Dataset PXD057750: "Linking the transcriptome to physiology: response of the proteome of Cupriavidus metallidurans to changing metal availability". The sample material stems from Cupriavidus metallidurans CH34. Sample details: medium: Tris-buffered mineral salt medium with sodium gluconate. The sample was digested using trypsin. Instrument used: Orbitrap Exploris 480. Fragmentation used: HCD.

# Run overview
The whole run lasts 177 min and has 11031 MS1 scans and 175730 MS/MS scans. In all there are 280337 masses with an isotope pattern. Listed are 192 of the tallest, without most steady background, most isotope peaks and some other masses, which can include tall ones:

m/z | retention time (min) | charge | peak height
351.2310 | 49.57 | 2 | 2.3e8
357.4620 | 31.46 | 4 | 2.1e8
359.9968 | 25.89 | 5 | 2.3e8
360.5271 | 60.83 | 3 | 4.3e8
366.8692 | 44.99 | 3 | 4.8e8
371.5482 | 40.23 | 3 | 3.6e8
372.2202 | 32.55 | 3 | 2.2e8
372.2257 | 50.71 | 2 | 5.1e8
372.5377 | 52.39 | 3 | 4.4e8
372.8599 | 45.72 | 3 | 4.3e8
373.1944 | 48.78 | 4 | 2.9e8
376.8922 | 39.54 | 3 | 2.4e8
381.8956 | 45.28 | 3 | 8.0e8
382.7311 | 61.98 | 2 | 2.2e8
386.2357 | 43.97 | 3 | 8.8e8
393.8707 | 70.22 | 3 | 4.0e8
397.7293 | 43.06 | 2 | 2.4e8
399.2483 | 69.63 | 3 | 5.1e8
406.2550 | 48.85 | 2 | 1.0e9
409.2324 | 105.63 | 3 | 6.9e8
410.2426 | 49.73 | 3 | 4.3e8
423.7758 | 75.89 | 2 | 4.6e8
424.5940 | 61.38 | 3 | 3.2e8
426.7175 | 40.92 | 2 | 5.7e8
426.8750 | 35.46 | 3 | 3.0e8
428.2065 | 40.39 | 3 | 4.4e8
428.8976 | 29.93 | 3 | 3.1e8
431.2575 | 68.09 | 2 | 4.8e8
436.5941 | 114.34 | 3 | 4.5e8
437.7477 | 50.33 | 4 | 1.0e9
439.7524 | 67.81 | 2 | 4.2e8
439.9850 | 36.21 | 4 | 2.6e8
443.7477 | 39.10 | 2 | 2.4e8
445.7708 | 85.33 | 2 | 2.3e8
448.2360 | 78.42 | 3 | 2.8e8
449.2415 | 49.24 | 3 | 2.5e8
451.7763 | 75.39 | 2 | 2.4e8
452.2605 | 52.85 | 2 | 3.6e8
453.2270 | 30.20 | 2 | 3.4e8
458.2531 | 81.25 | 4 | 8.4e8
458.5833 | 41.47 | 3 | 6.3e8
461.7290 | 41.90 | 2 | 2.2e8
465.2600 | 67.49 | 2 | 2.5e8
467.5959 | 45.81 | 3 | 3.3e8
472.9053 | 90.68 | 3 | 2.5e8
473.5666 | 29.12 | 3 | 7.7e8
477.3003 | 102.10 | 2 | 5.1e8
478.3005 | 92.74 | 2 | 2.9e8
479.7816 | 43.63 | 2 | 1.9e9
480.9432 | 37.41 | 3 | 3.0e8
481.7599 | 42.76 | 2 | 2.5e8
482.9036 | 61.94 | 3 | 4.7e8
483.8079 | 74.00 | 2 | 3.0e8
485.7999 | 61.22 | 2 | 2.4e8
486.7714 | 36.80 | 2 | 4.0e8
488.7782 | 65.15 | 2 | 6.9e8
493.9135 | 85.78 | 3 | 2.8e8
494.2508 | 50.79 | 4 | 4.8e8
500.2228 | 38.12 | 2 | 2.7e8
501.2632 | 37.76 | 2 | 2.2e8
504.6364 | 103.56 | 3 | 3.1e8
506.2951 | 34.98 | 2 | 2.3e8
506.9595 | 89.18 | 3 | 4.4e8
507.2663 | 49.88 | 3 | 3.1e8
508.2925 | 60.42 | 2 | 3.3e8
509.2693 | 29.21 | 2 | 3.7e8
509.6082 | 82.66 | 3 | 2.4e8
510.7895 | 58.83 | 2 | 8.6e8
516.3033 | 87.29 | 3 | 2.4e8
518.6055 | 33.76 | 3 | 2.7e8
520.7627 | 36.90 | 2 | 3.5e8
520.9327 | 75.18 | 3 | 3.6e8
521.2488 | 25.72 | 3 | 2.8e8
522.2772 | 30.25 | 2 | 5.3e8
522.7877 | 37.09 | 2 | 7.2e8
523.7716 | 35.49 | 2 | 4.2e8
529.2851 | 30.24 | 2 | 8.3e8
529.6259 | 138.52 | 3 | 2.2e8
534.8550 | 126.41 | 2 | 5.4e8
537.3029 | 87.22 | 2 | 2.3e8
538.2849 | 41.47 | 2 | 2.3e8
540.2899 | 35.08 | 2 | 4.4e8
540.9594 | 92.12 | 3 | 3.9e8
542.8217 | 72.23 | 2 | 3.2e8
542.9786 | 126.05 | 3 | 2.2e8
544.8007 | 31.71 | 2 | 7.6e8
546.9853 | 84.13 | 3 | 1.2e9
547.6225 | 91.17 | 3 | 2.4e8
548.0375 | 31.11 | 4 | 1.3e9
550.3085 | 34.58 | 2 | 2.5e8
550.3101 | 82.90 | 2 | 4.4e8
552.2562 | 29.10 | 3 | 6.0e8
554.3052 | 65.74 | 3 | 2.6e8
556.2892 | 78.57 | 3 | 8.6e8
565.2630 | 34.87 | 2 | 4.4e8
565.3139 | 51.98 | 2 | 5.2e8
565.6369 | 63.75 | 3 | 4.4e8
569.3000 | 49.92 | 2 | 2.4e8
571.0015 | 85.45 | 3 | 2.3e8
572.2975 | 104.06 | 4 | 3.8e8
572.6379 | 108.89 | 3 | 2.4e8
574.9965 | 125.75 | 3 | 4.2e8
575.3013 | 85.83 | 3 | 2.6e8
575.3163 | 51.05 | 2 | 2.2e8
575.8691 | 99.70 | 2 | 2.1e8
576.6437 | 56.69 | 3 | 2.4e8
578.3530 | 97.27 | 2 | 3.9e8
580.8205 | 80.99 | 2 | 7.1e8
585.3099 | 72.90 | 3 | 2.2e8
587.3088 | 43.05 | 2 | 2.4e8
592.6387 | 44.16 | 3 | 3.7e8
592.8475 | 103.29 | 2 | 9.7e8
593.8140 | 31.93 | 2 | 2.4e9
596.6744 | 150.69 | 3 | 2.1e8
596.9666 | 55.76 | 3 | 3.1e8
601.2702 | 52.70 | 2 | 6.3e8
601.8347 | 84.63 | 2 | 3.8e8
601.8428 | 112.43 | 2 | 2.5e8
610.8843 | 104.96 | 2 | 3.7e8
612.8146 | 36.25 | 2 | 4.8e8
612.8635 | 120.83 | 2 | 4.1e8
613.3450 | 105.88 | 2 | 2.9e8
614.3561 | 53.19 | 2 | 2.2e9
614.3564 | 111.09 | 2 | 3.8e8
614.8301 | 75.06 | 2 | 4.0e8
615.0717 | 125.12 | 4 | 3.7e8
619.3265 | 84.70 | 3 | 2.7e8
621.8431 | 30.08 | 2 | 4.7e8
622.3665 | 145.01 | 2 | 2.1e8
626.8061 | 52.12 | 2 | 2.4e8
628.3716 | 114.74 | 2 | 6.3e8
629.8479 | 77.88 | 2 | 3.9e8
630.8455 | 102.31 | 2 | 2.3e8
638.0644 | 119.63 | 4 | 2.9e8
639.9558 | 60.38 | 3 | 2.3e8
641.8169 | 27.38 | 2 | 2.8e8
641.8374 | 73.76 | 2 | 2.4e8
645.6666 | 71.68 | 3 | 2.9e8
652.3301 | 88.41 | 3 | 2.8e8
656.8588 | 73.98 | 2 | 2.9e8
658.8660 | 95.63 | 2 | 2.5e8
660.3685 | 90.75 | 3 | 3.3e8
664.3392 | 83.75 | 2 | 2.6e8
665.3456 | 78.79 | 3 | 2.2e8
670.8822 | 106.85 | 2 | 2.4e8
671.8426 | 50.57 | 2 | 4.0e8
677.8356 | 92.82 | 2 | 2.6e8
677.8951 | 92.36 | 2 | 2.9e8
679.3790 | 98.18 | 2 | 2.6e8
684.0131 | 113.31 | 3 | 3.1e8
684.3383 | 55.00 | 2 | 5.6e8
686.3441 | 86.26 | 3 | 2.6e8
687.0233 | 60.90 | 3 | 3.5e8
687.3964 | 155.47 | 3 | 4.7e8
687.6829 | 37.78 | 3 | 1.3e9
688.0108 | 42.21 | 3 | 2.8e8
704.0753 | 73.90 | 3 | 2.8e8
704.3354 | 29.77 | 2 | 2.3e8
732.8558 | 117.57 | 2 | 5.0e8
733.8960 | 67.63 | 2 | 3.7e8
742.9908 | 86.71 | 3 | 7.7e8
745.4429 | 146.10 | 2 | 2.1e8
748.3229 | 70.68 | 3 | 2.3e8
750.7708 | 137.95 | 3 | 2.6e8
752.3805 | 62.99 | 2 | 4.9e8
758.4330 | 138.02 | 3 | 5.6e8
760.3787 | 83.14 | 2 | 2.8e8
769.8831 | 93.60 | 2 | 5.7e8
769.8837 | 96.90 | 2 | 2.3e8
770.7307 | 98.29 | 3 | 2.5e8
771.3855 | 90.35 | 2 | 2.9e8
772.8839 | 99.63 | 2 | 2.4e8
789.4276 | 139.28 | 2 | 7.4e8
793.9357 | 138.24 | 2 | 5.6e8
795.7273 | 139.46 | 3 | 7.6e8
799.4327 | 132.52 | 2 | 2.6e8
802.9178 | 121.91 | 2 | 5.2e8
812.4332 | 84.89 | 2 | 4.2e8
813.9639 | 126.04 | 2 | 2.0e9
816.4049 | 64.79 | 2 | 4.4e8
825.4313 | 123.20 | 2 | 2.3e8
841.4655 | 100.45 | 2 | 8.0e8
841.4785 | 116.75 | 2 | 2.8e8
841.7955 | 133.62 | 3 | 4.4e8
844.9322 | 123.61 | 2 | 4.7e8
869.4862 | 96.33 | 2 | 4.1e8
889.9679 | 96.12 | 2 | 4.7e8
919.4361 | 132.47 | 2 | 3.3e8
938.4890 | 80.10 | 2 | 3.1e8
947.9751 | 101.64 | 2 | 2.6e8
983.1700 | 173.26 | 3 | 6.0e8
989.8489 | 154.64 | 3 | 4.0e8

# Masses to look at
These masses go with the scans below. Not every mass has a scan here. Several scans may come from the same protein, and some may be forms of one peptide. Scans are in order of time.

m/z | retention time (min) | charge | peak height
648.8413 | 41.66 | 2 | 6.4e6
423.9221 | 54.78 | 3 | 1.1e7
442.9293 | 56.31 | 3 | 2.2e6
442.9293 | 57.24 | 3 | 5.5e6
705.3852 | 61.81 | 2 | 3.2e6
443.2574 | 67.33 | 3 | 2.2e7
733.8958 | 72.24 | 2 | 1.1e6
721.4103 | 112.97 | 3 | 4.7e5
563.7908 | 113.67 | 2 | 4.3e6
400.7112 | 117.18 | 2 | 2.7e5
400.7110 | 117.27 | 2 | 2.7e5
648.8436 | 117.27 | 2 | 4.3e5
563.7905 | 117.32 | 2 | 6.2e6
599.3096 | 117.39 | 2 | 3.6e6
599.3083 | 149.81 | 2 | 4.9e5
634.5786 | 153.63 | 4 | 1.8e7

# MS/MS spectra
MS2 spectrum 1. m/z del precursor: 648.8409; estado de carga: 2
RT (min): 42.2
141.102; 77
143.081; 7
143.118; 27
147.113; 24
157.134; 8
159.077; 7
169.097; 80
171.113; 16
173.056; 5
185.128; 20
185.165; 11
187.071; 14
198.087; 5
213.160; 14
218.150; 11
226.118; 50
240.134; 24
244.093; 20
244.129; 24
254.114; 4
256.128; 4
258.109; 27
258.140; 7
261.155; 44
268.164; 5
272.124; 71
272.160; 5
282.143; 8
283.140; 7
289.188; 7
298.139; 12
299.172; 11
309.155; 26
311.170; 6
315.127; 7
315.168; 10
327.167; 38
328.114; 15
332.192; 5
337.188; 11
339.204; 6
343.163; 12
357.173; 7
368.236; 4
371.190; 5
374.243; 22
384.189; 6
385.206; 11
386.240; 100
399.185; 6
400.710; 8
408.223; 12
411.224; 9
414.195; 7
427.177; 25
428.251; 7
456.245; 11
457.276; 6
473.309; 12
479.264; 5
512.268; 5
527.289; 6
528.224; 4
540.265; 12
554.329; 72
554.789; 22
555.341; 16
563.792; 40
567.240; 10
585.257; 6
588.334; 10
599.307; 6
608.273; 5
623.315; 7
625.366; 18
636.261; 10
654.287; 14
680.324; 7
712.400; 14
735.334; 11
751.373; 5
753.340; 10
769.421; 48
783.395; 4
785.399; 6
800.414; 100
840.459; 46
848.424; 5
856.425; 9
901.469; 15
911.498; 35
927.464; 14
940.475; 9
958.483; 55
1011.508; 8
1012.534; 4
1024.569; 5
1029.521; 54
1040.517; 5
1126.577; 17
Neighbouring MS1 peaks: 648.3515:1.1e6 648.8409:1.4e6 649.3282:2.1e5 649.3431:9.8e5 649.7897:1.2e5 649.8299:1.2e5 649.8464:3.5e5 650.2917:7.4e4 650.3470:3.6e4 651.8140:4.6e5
Ranking:
1. VAPAGTPDDVINK | 99%
From: Extra-cytoplasmic Solute Receptor protein (bug, Q1LR19)
Identified fragments: 143.118 = a2, 147.113 = y1, 171.113 = b2, 226.118 = PAG internal, 240.134 = APA internal, 244.129 = y2-NH3, 256.128 = GTP internal, 261.155 = y2, 268.164 = b3, 327.167 = PAGT internal, 328.114 = PDD internal, 339.204 = b4, 374.243 = y3, 400.710 = y7(2+), 473.309 = y4, 479.264 = b6-H2O, 540.265 = PDDVI internal, 554.789 = y11-H2O(2+), 563.792 = y11(2+), 588.334 = y5, 599.307 = y12(2+), 783.395 = y7-NH3, 800.414 = y7, 901.469 = y8, 940.475 = y9-H2O, 958.483 = y9, 1011.508 = y10-H2O, 1029.521 = y10, 1126.577 = y11

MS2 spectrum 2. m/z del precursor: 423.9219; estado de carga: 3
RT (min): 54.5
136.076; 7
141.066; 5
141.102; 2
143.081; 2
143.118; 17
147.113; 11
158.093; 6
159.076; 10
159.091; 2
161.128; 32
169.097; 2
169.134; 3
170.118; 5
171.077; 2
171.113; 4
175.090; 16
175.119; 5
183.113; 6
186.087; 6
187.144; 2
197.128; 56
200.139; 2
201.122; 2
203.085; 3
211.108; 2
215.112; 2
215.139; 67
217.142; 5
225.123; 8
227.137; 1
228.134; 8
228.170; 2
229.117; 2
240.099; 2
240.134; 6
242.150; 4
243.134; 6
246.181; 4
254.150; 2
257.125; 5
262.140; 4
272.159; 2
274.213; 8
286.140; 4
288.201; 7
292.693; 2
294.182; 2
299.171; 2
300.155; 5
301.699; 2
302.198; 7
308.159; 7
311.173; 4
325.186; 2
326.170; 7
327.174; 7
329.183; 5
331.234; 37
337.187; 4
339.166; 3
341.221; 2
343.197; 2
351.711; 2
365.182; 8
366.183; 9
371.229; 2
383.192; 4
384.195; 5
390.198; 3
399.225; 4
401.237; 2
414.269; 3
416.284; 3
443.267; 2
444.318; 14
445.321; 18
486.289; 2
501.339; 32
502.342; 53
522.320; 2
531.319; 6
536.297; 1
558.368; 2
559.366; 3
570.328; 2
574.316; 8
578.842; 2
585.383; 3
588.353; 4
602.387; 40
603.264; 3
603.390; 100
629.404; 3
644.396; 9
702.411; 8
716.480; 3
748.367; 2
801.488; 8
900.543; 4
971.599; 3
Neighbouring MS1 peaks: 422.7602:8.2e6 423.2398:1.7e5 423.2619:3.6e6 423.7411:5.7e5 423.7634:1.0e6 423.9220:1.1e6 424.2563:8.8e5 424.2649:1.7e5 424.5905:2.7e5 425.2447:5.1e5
Ranking:
1. LNAAVVKALQDK | 90%
From: Extra-cytoplasmic Solute Receptor protein (bug, Q1LR19)
Identified fragments: 147.113 = y1, 200.139 = a2, 211.108 = b2-NH3, 228.134 = b2, 262.140 = y2, 299.171 = b3, 343.197 = y6-NH3(2+), 351.711 = y6(2+), 390.198 = y3, 486.289 = y9(2+), 570.328 = y11-NH3(2+), 574.316 = y5, 578.842 = y11(2+), 702.411 = y6, 801.488 = y7, 900.543 = y8, 971.599 = y9

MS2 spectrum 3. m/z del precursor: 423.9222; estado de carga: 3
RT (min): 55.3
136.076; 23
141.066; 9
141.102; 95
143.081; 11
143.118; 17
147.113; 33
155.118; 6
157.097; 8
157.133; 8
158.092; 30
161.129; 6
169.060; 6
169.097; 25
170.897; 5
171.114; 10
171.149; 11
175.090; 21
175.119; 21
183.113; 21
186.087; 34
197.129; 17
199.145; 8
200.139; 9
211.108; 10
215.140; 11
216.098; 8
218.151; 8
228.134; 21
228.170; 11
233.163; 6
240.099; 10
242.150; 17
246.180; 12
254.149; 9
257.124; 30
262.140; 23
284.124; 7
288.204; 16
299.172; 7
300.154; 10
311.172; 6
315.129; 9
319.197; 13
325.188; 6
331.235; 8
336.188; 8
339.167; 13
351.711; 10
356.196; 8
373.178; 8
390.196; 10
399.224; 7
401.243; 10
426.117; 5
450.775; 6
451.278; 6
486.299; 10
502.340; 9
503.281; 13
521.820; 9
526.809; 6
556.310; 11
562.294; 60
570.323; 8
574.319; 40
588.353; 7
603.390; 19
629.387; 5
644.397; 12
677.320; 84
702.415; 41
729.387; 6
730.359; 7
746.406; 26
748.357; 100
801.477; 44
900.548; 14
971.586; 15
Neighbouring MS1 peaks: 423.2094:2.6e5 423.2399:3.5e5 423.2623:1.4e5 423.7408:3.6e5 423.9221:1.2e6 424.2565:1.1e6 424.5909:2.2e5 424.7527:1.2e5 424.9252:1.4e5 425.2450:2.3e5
The same precursor as scan 2. The peaks in common include scan 2's y3, y5, y6, y6(2+), y7, y8, y9 and y9(2+).
Ranking:
1. LNAAVVKALQDK | 99%
From: Extra-cytoplasmic Solute Receptor protein (bug, Q1LR19)
Identified fragments: 147.113 = y1, 200.139 = a2, 211.108 = b2-NH3, 228.134 = b2, 242.150 = AAV internal, 257.124 = NAA internal, 262.140 = y2, 299.172 = b3, 351.711 = y6(2+), 390.196 = y3, 401.243 = y7(2+), 450.775 = y8(2+), 451.278 = y8(2+) iso1, 486.299 = y9(2+), 503.281 = y4, 521.820 = y10(2+), 556.310 = y5-H2O, 570.323 = y11-NH3(2+), 574.319 = y5, 702.415 = y6, 801.477 = y7, 900.548 = y8, 971.586 = y9

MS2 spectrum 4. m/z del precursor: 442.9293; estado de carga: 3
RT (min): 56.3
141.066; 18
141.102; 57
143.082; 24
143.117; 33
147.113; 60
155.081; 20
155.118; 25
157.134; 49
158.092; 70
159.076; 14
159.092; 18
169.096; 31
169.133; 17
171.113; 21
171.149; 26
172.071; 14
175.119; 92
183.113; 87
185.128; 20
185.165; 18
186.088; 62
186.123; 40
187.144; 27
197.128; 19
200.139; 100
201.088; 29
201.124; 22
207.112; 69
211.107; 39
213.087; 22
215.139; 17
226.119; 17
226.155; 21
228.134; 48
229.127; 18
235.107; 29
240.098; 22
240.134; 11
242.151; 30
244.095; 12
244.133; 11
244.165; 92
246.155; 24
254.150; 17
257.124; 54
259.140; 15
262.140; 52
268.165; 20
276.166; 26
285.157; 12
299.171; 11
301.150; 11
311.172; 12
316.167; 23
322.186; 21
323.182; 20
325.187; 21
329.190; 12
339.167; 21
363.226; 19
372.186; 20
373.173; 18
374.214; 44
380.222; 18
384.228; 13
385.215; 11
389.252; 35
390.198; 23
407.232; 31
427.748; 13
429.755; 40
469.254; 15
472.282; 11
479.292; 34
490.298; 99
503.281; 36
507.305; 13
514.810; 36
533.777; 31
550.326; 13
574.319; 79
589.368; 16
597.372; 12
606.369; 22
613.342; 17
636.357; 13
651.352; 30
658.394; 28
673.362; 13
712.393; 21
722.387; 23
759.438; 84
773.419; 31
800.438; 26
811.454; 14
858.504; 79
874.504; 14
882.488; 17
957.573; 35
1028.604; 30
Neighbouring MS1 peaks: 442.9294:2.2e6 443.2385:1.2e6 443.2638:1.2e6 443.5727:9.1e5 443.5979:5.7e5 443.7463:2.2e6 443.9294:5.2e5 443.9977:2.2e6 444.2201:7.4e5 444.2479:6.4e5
Compared with scan 3, this peptide measures about 57.02 Da heavier. The peaks in common include that scan's b2, b3, y1, y2, y3, y4 and y5. Shifted by that mass, divided by the ion's charge: scan 3's y6 to 759.438, y6(2+) to 380.222, y7 to 858.504, y7(2+) to 429.755, y8 to 957.573.
Ranking:
1. LNAAVVK(cam)ALQDK | 90%
From: Extra-cytoplasmic Solute Receptor protein (bug, Q1LR19)
Identified fragments: 147.113 = y1, 200.139 = a2, 211.107 = b2-NH3, 228.134 = b2, 242.151 = AAV internal, 257.124 = NAA internal, 262.140 = y2, 299.171 = b3, 372.186 = y3-H2O, 373.173 = y3-NH3, 380.222 = y6(2+), 390.198 = y3, 429.755 = y7(2+), 479.292 = y8(2+), 503.281 = y4, 514.810 = y9(2+), 550.326 = y10(2+), 574.319 = y5, 759.438 = y6, 858.504 = y7, 957.573 = y8, 1028.604 = y9

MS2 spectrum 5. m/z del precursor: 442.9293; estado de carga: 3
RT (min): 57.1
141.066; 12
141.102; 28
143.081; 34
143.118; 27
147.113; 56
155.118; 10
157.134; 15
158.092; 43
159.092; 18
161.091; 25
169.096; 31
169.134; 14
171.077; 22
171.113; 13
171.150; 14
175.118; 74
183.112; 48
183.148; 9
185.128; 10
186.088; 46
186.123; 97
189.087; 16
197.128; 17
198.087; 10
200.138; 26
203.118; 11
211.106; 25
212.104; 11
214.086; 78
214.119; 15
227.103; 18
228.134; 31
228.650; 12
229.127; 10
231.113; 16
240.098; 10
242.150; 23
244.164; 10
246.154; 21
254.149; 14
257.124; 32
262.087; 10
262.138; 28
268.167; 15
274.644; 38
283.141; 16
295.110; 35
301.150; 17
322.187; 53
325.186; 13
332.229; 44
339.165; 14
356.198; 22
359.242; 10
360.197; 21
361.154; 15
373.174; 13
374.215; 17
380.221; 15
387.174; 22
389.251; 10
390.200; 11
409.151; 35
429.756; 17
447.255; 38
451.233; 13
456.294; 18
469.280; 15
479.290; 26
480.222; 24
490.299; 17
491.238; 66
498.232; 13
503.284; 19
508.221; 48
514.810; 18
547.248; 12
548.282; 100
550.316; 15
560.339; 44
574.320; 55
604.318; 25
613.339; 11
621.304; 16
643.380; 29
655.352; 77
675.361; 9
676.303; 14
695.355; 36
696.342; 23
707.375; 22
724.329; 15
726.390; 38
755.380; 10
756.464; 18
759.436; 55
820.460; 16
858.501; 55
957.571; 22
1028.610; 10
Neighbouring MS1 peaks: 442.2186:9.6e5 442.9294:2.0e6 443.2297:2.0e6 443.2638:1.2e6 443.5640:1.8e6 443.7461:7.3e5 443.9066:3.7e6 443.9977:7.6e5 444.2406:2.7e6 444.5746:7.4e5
The same precursor as scan 4. Shared peaks include that scan's y6, y6(2+), y7, y7(2+), y8, y8(2+), y9 and y9(2+).
Ranking:
1. LNAAVVK(cam)ALQDK | 90%
From: Extra-cytoplasmic Solute Receptor protein (bug, Q1LR19)
Identified fragments: 147.113 = y1, 200.138 = a2, 211.106 = b2-NH3, 228.134 = b2, 262.138 = y2, 373.174 = y3-NH3, 380.221 = y6(2+), 390.200 = y3, 429.756 = y7(2+), 469.280 = b5, 479.290 = y8(2+), 503.284 = y4, 514.810 = y9(2+), 574.320 = y5, 759.436 = y6, 858.501 = y7, 957.571 = y8, 1028.610 = y9

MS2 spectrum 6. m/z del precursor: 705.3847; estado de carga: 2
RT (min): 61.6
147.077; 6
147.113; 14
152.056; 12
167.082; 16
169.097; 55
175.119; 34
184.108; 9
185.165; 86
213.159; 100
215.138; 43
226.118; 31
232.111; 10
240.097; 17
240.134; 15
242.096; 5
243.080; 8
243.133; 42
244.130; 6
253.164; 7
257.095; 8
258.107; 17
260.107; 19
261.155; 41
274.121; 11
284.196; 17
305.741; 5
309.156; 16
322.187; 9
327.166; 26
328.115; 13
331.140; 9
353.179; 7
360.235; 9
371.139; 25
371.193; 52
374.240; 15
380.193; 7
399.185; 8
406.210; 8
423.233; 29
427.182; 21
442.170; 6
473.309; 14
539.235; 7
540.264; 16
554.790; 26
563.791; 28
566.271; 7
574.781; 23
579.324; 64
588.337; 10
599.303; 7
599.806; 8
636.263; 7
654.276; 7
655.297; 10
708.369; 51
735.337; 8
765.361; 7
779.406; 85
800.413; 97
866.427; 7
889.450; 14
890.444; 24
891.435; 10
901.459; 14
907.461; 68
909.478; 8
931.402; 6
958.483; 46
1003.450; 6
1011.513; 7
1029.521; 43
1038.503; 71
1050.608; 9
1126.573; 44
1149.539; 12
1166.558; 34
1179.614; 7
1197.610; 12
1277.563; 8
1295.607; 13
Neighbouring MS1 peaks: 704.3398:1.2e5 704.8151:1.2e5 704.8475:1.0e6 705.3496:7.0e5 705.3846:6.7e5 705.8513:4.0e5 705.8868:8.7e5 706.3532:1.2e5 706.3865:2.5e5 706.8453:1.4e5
Compared with scan 1, this peptide measures about 113.09 Da heavier. Shared peaks include that scan's y5, y7, y8, y9, y10, y11, y11(2+) and y12(2+). Moved by the same mass: scan 1's b2 to 284.196 (b3 here).
Ranking:
1. LVAPAGTPDDVINK | 99%
From: Extra-cytoplasmic Solute Receptor protein (bug, Q1LR19)
Identified fragments: 147.113 = y1, 185.165 = a2, 213.159 = b2, 226.118 = PAG internal, 240.134 = APA internal, 244.130 = y2-NH3, 261.155 = y2, 284.196 = b3, 327.166 = PAGT internal, 328.115 = PDD internal, 374.240 = y3, 427.182 = PDDV internal, 473.309 = y4, 540.264 = PDDVI internal, 554.790 = y11-H2O(2+), 563.791 = y11(2+), 588.337 = y5, 599.303 = y12(2+), 599.806 = y12(2+) iso1, 800.413 = y7, 901.459 = y8, 958.483 = y9, 1011.513 = y10-H2O, 1029.521 = y10, 1126.573 = y11, 1197.610 = y12

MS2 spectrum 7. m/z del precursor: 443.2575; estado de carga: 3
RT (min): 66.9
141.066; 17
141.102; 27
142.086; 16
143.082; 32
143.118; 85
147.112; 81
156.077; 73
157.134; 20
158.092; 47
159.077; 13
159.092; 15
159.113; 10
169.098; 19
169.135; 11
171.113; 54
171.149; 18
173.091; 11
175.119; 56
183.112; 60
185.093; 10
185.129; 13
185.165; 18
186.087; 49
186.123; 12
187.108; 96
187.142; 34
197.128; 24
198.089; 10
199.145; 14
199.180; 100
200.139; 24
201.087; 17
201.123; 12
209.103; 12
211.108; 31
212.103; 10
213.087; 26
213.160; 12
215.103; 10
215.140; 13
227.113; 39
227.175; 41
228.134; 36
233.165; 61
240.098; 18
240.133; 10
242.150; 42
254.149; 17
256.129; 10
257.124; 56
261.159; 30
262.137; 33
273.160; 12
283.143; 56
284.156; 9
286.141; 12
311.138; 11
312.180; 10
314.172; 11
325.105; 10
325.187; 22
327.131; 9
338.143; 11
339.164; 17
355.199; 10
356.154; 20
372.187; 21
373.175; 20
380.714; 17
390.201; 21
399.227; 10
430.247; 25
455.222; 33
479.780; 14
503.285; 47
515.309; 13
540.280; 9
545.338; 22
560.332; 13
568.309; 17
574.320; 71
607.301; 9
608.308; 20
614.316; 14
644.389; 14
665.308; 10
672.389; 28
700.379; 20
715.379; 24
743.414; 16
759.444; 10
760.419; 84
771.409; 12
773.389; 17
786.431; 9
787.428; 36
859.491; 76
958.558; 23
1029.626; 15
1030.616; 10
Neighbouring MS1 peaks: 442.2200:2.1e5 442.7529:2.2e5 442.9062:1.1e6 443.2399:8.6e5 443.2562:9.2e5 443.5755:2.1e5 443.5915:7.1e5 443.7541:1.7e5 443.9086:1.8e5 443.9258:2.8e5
Relative to scan 4, the neutral mass is about 0.98 Da heavier. The peaks in common include that scan's b2, y1, y2, y3, y4 and y5. Shifted by that mass, divided by the ion's charge: that scan's y6 to 760.419, y6(2+) to 380.714, y7 to 859.491, y7(2+) to 430.247, y8 to 958.558.
Ranking:
1. LNAAVVK(cm)ALQDK | 75%
From: Extra-cytoplasmic Solute Receptor protein (bug, Q1LR19), if the peptide is right
Identified fragments: 147.112 = y1, 200.139 = a2, 211.108 = b2-NH3, 228.134 = b2, 242.150 = AAV internal, 257.124 = NAA internal, 262.137 = y2, 372.187 = y3-H2O, 373.175 = y3-NH3, 380.714 = y6(2+), 390.201 = y3, 430.247 = y7(2+), 479.780 = y8(2+), 503.285 = y4, 515.309 = y9(2+), 574.320 = y5, 760.419 = y6, 859.491 = y7, 958.558 = y8

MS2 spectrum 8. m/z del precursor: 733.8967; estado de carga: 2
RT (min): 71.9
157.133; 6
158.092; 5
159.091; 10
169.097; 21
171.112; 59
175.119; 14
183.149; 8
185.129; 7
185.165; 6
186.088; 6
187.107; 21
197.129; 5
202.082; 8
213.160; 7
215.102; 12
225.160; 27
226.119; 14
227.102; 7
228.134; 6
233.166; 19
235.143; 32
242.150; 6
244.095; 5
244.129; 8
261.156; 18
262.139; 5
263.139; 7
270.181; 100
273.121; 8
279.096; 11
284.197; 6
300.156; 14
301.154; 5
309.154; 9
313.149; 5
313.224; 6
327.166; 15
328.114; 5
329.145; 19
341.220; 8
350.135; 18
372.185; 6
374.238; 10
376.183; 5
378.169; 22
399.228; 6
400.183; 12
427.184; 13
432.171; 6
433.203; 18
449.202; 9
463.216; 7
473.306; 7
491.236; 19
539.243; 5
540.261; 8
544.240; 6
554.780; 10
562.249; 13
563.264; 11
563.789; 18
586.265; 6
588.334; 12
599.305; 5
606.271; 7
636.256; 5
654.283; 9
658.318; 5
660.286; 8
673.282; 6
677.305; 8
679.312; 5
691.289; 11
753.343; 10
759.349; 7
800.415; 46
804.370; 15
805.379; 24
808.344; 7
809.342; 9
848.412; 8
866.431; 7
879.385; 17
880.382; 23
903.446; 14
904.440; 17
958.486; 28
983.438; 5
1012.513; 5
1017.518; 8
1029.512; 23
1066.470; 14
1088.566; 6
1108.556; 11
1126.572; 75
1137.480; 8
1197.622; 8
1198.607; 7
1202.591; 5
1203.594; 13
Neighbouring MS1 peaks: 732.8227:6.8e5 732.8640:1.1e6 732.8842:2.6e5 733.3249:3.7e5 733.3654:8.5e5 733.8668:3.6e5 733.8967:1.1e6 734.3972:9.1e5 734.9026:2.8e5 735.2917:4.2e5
Compared with scan 6, this peptide measures about 57.02 Da heavier. The peaks in common include scan 6's y5, y7, y9, y10, y11, y11(2+), y12 and y12(2+). Shifted by that mass: that scan's b2 to 270.181 (b3 here), b3 to 341.220 (b4 here).
Ranking:
1. GLVAPAGTPDDVINK | 99%
From: Extra-cytoplasmic Solute Receptor protein (bug, Q1LR19)
Identified fragments: 171.112 = b2, 226.119 = PAG internal, 244.129 = y2-NH3, 261.156 = y2, 270.181 = b3, 284.197 = LVA internal, 313.224 = a4, 327.166 = PAGT internal, 328.114 = PDD internal, 341.220 = b4, 374.238 = y3, 427.184 = PDDV internal, 473.306 = y4, 539.243 = PAGTPD internal, 554.780 = y11-H2O(2+), 563.789 = y11(2+), 588.334 = y5, 599.305 = y12(2+), 800.415 = y7, 958.486 = y9, 1029.512 = y10, 1108.556 = y11-H2O, 1126.572 = y11, 1197.622 = y12

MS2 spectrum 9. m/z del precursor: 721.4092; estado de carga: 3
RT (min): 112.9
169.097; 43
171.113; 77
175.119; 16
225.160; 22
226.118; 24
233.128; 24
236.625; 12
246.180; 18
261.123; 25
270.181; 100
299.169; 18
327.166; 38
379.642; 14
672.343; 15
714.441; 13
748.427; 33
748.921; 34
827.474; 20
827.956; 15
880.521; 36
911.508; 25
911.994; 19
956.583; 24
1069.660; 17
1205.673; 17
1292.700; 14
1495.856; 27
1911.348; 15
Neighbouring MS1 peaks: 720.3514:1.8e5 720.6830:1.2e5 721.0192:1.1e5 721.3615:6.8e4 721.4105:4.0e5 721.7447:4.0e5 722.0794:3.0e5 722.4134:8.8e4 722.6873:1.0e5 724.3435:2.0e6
Compared with scan 8, this peptide measures about 695.43 Da heavier. The peaks in common include scan 8's b2 and b3. Shifted by that mass, divided by the ion's charge: scan 8's y2 to 956.583 (y9 here), y3 to 1069.660 (y10 here), y7 to 1495.856 (y14 here), y11(2+) to 911.508 (y18(2+) here).
Ranking:
1. GLVAPAGTPDDVINKLNAAVVK | 90%
From: Extra-cytoplasmic Solute Receptor protein (bug, Q1LR19)
Identified fragments: 169.097 = AP internal, 171.113 = b2, 226.118 = PAG internal, 246.180 = y2, 270.181 = b3, 299.169 = LNA internal, 327.166 = PAGT internal, 714.441 = y7, 748.427 = y14(2+), 827.474 = y16(2+), 911.508 = y18(2+), 956.583 = y9, 1069.660 = y10, 1495.856 = y14

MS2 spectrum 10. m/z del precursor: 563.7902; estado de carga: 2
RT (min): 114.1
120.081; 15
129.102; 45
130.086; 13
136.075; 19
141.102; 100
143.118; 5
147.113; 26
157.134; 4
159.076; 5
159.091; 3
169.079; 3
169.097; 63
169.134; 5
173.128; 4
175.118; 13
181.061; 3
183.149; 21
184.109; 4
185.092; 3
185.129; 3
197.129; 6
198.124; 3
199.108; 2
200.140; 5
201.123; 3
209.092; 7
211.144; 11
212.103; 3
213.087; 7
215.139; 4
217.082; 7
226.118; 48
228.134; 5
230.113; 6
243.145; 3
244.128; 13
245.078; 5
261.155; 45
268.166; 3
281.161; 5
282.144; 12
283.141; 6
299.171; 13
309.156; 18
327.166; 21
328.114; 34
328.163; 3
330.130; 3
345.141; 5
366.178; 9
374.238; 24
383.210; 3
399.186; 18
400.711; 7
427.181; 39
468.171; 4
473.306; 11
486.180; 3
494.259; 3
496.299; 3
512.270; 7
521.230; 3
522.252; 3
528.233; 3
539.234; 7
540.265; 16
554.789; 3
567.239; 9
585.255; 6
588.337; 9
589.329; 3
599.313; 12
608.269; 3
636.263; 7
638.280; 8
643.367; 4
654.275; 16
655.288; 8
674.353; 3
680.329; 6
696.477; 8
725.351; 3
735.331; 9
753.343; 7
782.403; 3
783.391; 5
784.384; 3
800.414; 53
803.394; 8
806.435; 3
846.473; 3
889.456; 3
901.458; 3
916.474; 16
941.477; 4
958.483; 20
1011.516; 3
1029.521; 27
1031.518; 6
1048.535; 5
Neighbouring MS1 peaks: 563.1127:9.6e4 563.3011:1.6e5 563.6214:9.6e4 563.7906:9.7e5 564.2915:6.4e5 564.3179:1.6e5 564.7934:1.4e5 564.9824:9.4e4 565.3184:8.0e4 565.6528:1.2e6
Against scan 1, this peptide measures about 170.10 Da lighter. Recurring here: scan 1's y3, y4, y5, y7, y7(2+), y8, y9 and y10. Shifted by that mass: that scan's b4 to 169.097 (b2 here).
Ranking:
1. PAGTPDDVINK | 99%
From: Extra-cytoplasmic Solute Receptor protein (bug, Q1LR19)
Identified fragments: 129.102 = y1-H2O, 130.086 = y1-NH3, 141.102 = a2, 147.113 = y1, 159.076 = GT internal, 169.097 = b2, 185.092 = PD-CO internal, 198.124 = a3, 199.108 = TP internal, 200.140 = IN-CO internal, 212.103 = AGT-H2O internal, 213.087 = PD internal, 226.118 = b3, 228.134 = IN internal, 230.113 = AGT internal, 243.145 = y2-H2O, 244.128 = y2-NH3, 261.155 = y2, 299.171 = a4, 309.156 = b4-H2O, 327.166 = b4, 328.114 = PDD internal, 330.130 = DDV internal, 374.238 = y3, 400.711 = y7(2+), 427.181 = PDDV internal, 473.306 = y4, 521.230 = b6-H2O, 540.265 = PDDVI internal, 554.789 = precursor-H2O(2+), 588.337 = y5, 636.263 = b7-H2O, 654.275 = b7, 735.331 = b8-H2O, 753.343 = b8, 782.403 = y7-H2O, 783.391 = y7-NH3, 800.414 = y7, 901.458 = y8, 958.483 = y9, 1011.516 = y10-H2O, 1029.521 = y10

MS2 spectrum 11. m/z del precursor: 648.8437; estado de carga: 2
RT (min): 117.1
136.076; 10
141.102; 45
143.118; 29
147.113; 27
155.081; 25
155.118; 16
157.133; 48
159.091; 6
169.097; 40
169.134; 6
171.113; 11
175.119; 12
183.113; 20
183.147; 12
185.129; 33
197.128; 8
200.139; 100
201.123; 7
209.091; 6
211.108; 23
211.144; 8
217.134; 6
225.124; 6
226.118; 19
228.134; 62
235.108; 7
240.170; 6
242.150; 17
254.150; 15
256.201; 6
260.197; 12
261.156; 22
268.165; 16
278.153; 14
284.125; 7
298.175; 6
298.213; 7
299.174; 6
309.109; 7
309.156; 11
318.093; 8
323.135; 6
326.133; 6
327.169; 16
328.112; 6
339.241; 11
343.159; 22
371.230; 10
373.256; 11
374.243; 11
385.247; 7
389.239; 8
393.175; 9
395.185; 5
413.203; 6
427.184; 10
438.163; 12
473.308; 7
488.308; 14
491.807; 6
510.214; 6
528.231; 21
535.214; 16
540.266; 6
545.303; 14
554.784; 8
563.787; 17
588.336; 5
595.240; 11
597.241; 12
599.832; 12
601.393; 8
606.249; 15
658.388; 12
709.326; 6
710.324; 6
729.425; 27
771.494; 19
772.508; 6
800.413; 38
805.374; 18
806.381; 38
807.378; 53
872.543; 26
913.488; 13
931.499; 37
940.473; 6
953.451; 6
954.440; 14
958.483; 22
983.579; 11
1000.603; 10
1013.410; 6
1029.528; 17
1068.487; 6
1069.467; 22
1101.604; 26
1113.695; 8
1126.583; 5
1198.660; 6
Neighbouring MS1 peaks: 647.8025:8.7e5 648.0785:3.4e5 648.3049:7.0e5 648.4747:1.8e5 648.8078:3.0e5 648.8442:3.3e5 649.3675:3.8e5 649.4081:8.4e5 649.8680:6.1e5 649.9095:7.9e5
Same precursor as scan 1, but 75 min later. Recurring here: that scan's y3, y4, y5, y7, y9, y10, y11 and y11(2+).
Ranking:
1. VAPAGTPDDVINK | 99%
From: Extra-cytoplasmic Solute Receptor protein (bug, Q1LR19)
Identified fragments: 143.118 = a2, 147.113 = y1, 171.113 = b2, 240.170 = a3, 261.156 = y2, 268.165 = b3, 374.243 = y3, 473.308 = y4, 554.784 = y11-H2O(2+), 563.787 = y11(2+), 588.336 = y5, 800.413 = y7, 940.473 = y9-H2O, 958.483 = y9, 1029.528 = y10, 1126.583 = y11

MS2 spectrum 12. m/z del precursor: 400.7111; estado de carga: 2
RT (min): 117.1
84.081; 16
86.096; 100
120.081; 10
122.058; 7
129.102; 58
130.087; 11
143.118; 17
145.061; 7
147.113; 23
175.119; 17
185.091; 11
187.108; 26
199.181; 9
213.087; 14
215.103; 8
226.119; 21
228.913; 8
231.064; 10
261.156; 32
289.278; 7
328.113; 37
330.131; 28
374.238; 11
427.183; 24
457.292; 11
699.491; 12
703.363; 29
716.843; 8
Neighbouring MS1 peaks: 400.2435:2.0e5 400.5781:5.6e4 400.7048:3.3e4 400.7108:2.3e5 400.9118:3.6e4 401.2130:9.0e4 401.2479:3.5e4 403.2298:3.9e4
Compared with scan 10, this peptide measures about 326.16 Da lighter. Shared peaks include scan 10's y1, y2 and y3. Moved by the same mass: scan 10's b7 to 328.113 (b3 here), b8 to 427.183 (b4 here), y10 to 703.363 (y6 here).
Ranking:
1. PDDVINK | 99%
From: Extra-cytoplasmic Solute Receptor protein (bug, Q1LR19)
Identified fragments: 84.081 = immonium K-NH3, 86.096 = immonium L/I, 129.102 = y1-H2O, 130.087 = y1-NH3, 147.113 = y1, 185.091 = a2, 187.108 = DV-CO internal, 213.087 = b2, 215.103 = DV internal, 261.156 = y2, 328.113 = b3, 330.131 = DDV internal, 374.238 = y3, 427.183 = b4, 703.363 = y6

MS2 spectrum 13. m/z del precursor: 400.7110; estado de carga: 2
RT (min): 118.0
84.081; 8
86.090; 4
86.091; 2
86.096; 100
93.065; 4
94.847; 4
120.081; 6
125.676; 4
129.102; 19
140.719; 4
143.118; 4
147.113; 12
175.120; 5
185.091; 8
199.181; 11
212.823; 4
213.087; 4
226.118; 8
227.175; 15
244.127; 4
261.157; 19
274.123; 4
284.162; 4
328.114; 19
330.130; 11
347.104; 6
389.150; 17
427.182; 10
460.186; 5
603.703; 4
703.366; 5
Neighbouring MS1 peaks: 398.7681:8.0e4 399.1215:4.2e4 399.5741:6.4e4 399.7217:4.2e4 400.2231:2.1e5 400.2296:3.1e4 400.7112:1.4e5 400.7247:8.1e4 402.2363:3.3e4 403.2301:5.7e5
The same precursor as scan 12. Shared peaks include that scan's b2, b3, b4, y1, y2 and y6.
Ranking:
1. PDDVINK | 99%
From: Extra-cytoplasmic Solute Receptor protein (bug, Q1LR19)
Identified fragments: 84.081 = immonium K-NH3, 86.096 = immonium L/I, 129.102 = y1-H2O, 147.113 = y1, 185.091 = a2, 213.087 = b2, 244.127 = y2-NH3, 261.157 = y2, 328.114 = b3, 330.130 = DDV internal, 427.182 = b4, 703.366 = y6

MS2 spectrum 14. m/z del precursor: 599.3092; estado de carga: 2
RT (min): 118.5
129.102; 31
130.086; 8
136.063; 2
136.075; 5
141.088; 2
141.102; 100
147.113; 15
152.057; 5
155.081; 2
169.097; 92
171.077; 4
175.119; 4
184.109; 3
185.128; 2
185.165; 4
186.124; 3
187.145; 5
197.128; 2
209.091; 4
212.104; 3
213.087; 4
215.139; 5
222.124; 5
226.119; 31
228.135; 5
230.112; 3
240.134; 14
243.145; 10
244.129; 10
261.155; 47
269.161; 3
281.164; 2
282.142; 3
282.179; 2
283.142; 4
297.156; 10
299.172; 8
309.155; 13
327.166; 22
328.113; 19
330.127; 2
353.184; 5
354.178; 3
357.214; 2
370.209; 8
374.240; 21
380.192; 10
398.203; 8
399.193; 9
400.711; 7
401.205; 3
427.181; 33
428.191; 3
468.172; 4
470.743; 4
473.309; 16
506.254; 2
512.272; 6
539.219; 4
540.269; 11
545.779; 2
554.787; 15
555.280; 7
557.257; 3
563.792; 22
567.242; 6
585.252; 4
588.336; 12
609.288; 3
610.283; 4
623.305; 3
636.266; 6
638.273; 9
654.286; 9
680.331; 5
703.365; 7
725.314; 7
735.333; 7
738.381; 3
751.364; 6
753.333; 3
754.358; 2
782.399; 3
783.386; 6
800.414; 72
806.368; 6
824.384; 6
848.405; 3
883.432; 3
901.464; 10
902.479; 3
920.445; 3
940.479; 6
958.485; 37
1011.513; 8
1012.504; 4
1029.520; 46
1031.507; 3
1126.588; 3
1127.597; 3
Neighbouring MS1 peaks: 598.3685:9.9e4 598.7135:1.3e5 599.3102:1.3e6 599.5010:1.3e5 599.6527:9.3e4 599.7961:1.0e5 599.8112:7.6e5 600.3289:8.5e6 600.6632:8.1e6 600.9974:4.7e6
Compared with scan 10, the neutral mass is about 71.04 Da heavier. Recurring here: that scan's y3, y4, y5, y7, y7(2+), y8, y9 and y10. Shifted by that mass: that scan's b2 to 240.134 (b3 here), b3 to 297.156 (b4 here), b4 to 398.203 (b5 here), b7 to 725.314 (b8 here), b8 to 824.384 (b9 here).
Ranking:
1. APAGTPDDVINK | 99%
From: Extra-cytoplasmic Solute Receptor protein (bug, Q1LR19)
Identified fragments: 129.102 = y1-H2O, 130.086 = y1-NH3, 141.102 = a2, 147.113 = y1, 169.097 = b2, 212.104 = AGT-H2O internal, 213.087 = PD internal, 222.124 = b3-H2O, 226.119 = PAG internal, 228.135 = IN internal, 230.112 = AGT internal, 240.134 = b3, 243.145 = y2-H2O, 244.129 = y2-NH3, 261.155 = y2, 269.161 = a4, 297.156 = b4, 327.166 = PAGT internal, 328.113 = PDD internal, 330.127 = DDV internal, 357.214 = y3-NH3, 370.209 = a5, 374.240 = y3, 380.192 = b5-H2O, 398.203 = b5, 400.711 = y7(2+), 427.181 = PDDV internal, 470.743 = y9-H2O(2+), 473.309 = y4, 506.254 = y10-H2O(2+), 540.269 = PDDVI internal, 554.787 = y11-H2O(2+), 555.280 = y11-NH3(2+), 563.792 = y11(2+), 588.336 = y5, 610.283 = b7, 703.365 = y6, 725.314 = b8, 782.399 = y7-H2O, 783.386 = y7-NH3, 800.414 = y7, 806.368 = b9-H2O, 824.384 = b9, 901.464 = y8, 940.479 = y9-H2O, 958.485 = y9, 1011.513 = y10-H2O, 1012.504 = y10-NH3, 1029.520 = y10

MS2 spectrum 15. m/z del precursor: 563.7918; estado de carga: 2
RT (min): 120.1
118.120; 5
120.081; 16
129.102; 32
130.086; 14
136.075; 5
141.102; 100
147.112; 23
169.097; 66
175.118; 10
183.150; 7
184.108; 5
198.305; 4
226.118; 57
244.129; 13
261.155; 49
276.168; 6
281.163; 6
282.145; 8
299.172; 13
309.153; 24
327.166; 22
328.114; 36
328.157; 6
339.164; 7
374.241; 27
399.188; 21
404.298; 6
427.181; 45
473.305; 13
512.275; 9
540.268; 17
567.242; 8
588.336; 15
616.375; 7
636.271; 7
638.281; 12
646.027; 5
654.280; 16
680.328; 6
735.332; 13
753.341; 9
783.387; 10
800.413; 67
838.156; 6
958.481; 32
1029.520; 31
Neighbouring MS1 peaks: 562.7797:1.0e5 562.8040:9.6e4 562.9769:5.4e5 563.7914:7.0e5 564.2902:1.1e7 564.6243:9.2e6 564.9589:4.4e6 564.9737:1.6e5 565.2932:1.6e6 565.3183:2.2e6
Same precursor as scan 10, but 6 min later. The peaks in common include that scan's y1, y2, y3, y4, y5, y7, y9 and y10.
Ranking:
1. PAGTPDDVINK | 99%
From: Extra-cytoplasmic Solute Receptor protein (bug, Q1LR19)
Identified fragments: 129.102 = y1-H2O, 130.086 = y1-NH3, 141.102 = a2, 147.112 = y1, 169.097 = b2, 226.118 = b3, 244.129 = y2-NH3, 261.155 = y2, 299.172 = a4, 309.153 = b4-H2O, 327.166 = b4, 328.114 = PDD internal, 374.241 = y3, 427.181 = PDDV internal, 473.305 = y4, 540.268 = PDDVI internal, 588.336 = y5, 735.332 = b8-H2O, 753.341 = b8, 783.387 = y7-NH3, 800.413 = y7, 958.481 = y9, 1029.520 = y10

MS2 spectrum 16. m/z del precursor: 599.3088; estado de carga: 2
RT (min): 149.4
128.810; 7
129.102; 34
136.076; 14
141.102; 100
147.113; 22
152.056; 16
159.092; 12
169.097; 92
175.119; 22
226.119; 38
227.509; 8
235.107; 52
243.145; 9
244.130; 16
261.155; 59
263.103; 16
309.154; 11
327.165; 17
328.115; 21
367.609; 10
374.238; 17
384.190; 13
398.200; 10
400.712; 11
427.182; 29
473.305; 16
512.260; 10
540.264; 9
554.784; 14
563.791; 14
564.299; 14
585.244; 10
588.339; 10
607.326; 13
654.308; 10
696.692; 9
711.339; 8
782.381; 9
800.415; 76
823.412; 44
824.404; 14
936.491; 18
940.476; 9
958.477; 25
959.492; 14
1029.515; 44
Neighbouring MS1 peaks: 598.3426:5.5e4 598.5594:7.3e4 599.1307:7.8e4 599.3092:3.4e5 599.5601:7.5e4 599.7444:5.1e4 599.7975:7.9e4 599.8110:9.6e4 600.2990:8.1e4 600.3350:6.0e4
The same precursor as scan 14, but 31 min later. The peaks in common include that scan's y3, y4, y5, y7, y7(2+), y9, y10 and y11(2+).
Ranking:
1. APAGTPDDVINK | 99%
From: Extra-cytoplasmic Solute Receptor protein (bug, Q1LR19)
Identified fragments: 129.102 = y1-H2O, 141.102 = a2, 147.113 = y1, 169.097 = b2, 226.119 = PAG internal, 243.145 = y2-H2O, 244.130 = y2-NH3, 261.155 = y2, 327.165 = PAGT internal, 328.115 = PDD internal, 374.238 = y3, 398.200 = b5, 400.712 = y7(2+), 427.182 = PDDV internal, 473.305 = y4, 540.264 = PDDVI internal, 554.784 = y11-H2O(2+), 563.791 = y11(2+), 588.339 = y5, 654.308 = PDDVIN internal, 800.415 = y7, 940.476 = y9-H2O, 958.477 = y9, 1029.515 = y10

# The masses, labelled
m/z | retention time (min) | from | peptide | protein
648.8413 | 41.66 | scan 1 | VAPAGTPDDVINK | bug
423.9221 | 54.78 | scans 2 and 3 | LNAAVVKALQDK | bug
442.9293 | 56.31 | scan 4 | LNAAVVK(cam)ALQDK | bug
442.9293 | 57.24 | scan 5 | LNAAVVK(cam)ALQDK | bug
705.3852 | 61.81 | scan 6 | LVAPAGTPDDVINK | bug
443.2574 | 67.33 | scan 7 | LNAAVVK(cm)ALQDK (uncertain) | bug, if the peptide is right
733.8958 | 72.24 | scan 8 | GLVAPAGTPDDVINK | bug
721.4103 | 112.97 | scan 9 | GLVAPAGTPDDVINKLNAAVVK | bug
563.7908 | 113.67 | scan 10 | PAGTPDDVINK | bug
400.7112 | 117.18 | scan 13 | PDDVINK | bug
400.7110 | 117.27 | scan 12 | PDDVINK | bug
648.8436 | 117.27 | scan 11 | VAPAGTPDDVINK | bug
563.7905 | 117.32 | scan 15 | PAGTPDDVINK | bug
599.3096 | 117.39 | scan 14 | APAGTPDDVINK | bug
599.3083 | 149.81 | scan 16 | APAGTPDDVINK | bug
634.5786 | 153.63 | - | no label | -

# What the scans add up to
- Scans 1, 2, 3, 4, 5, 6, 8, 9, 10, 11, 12, 13, 14, 15 and 16: 8 peptides of Extra-cytoplasmic Solute Receptor protein (bug, Q1LR19). These scans cover residues 255-281 of its 326 residues. Scan 7 may belong here too.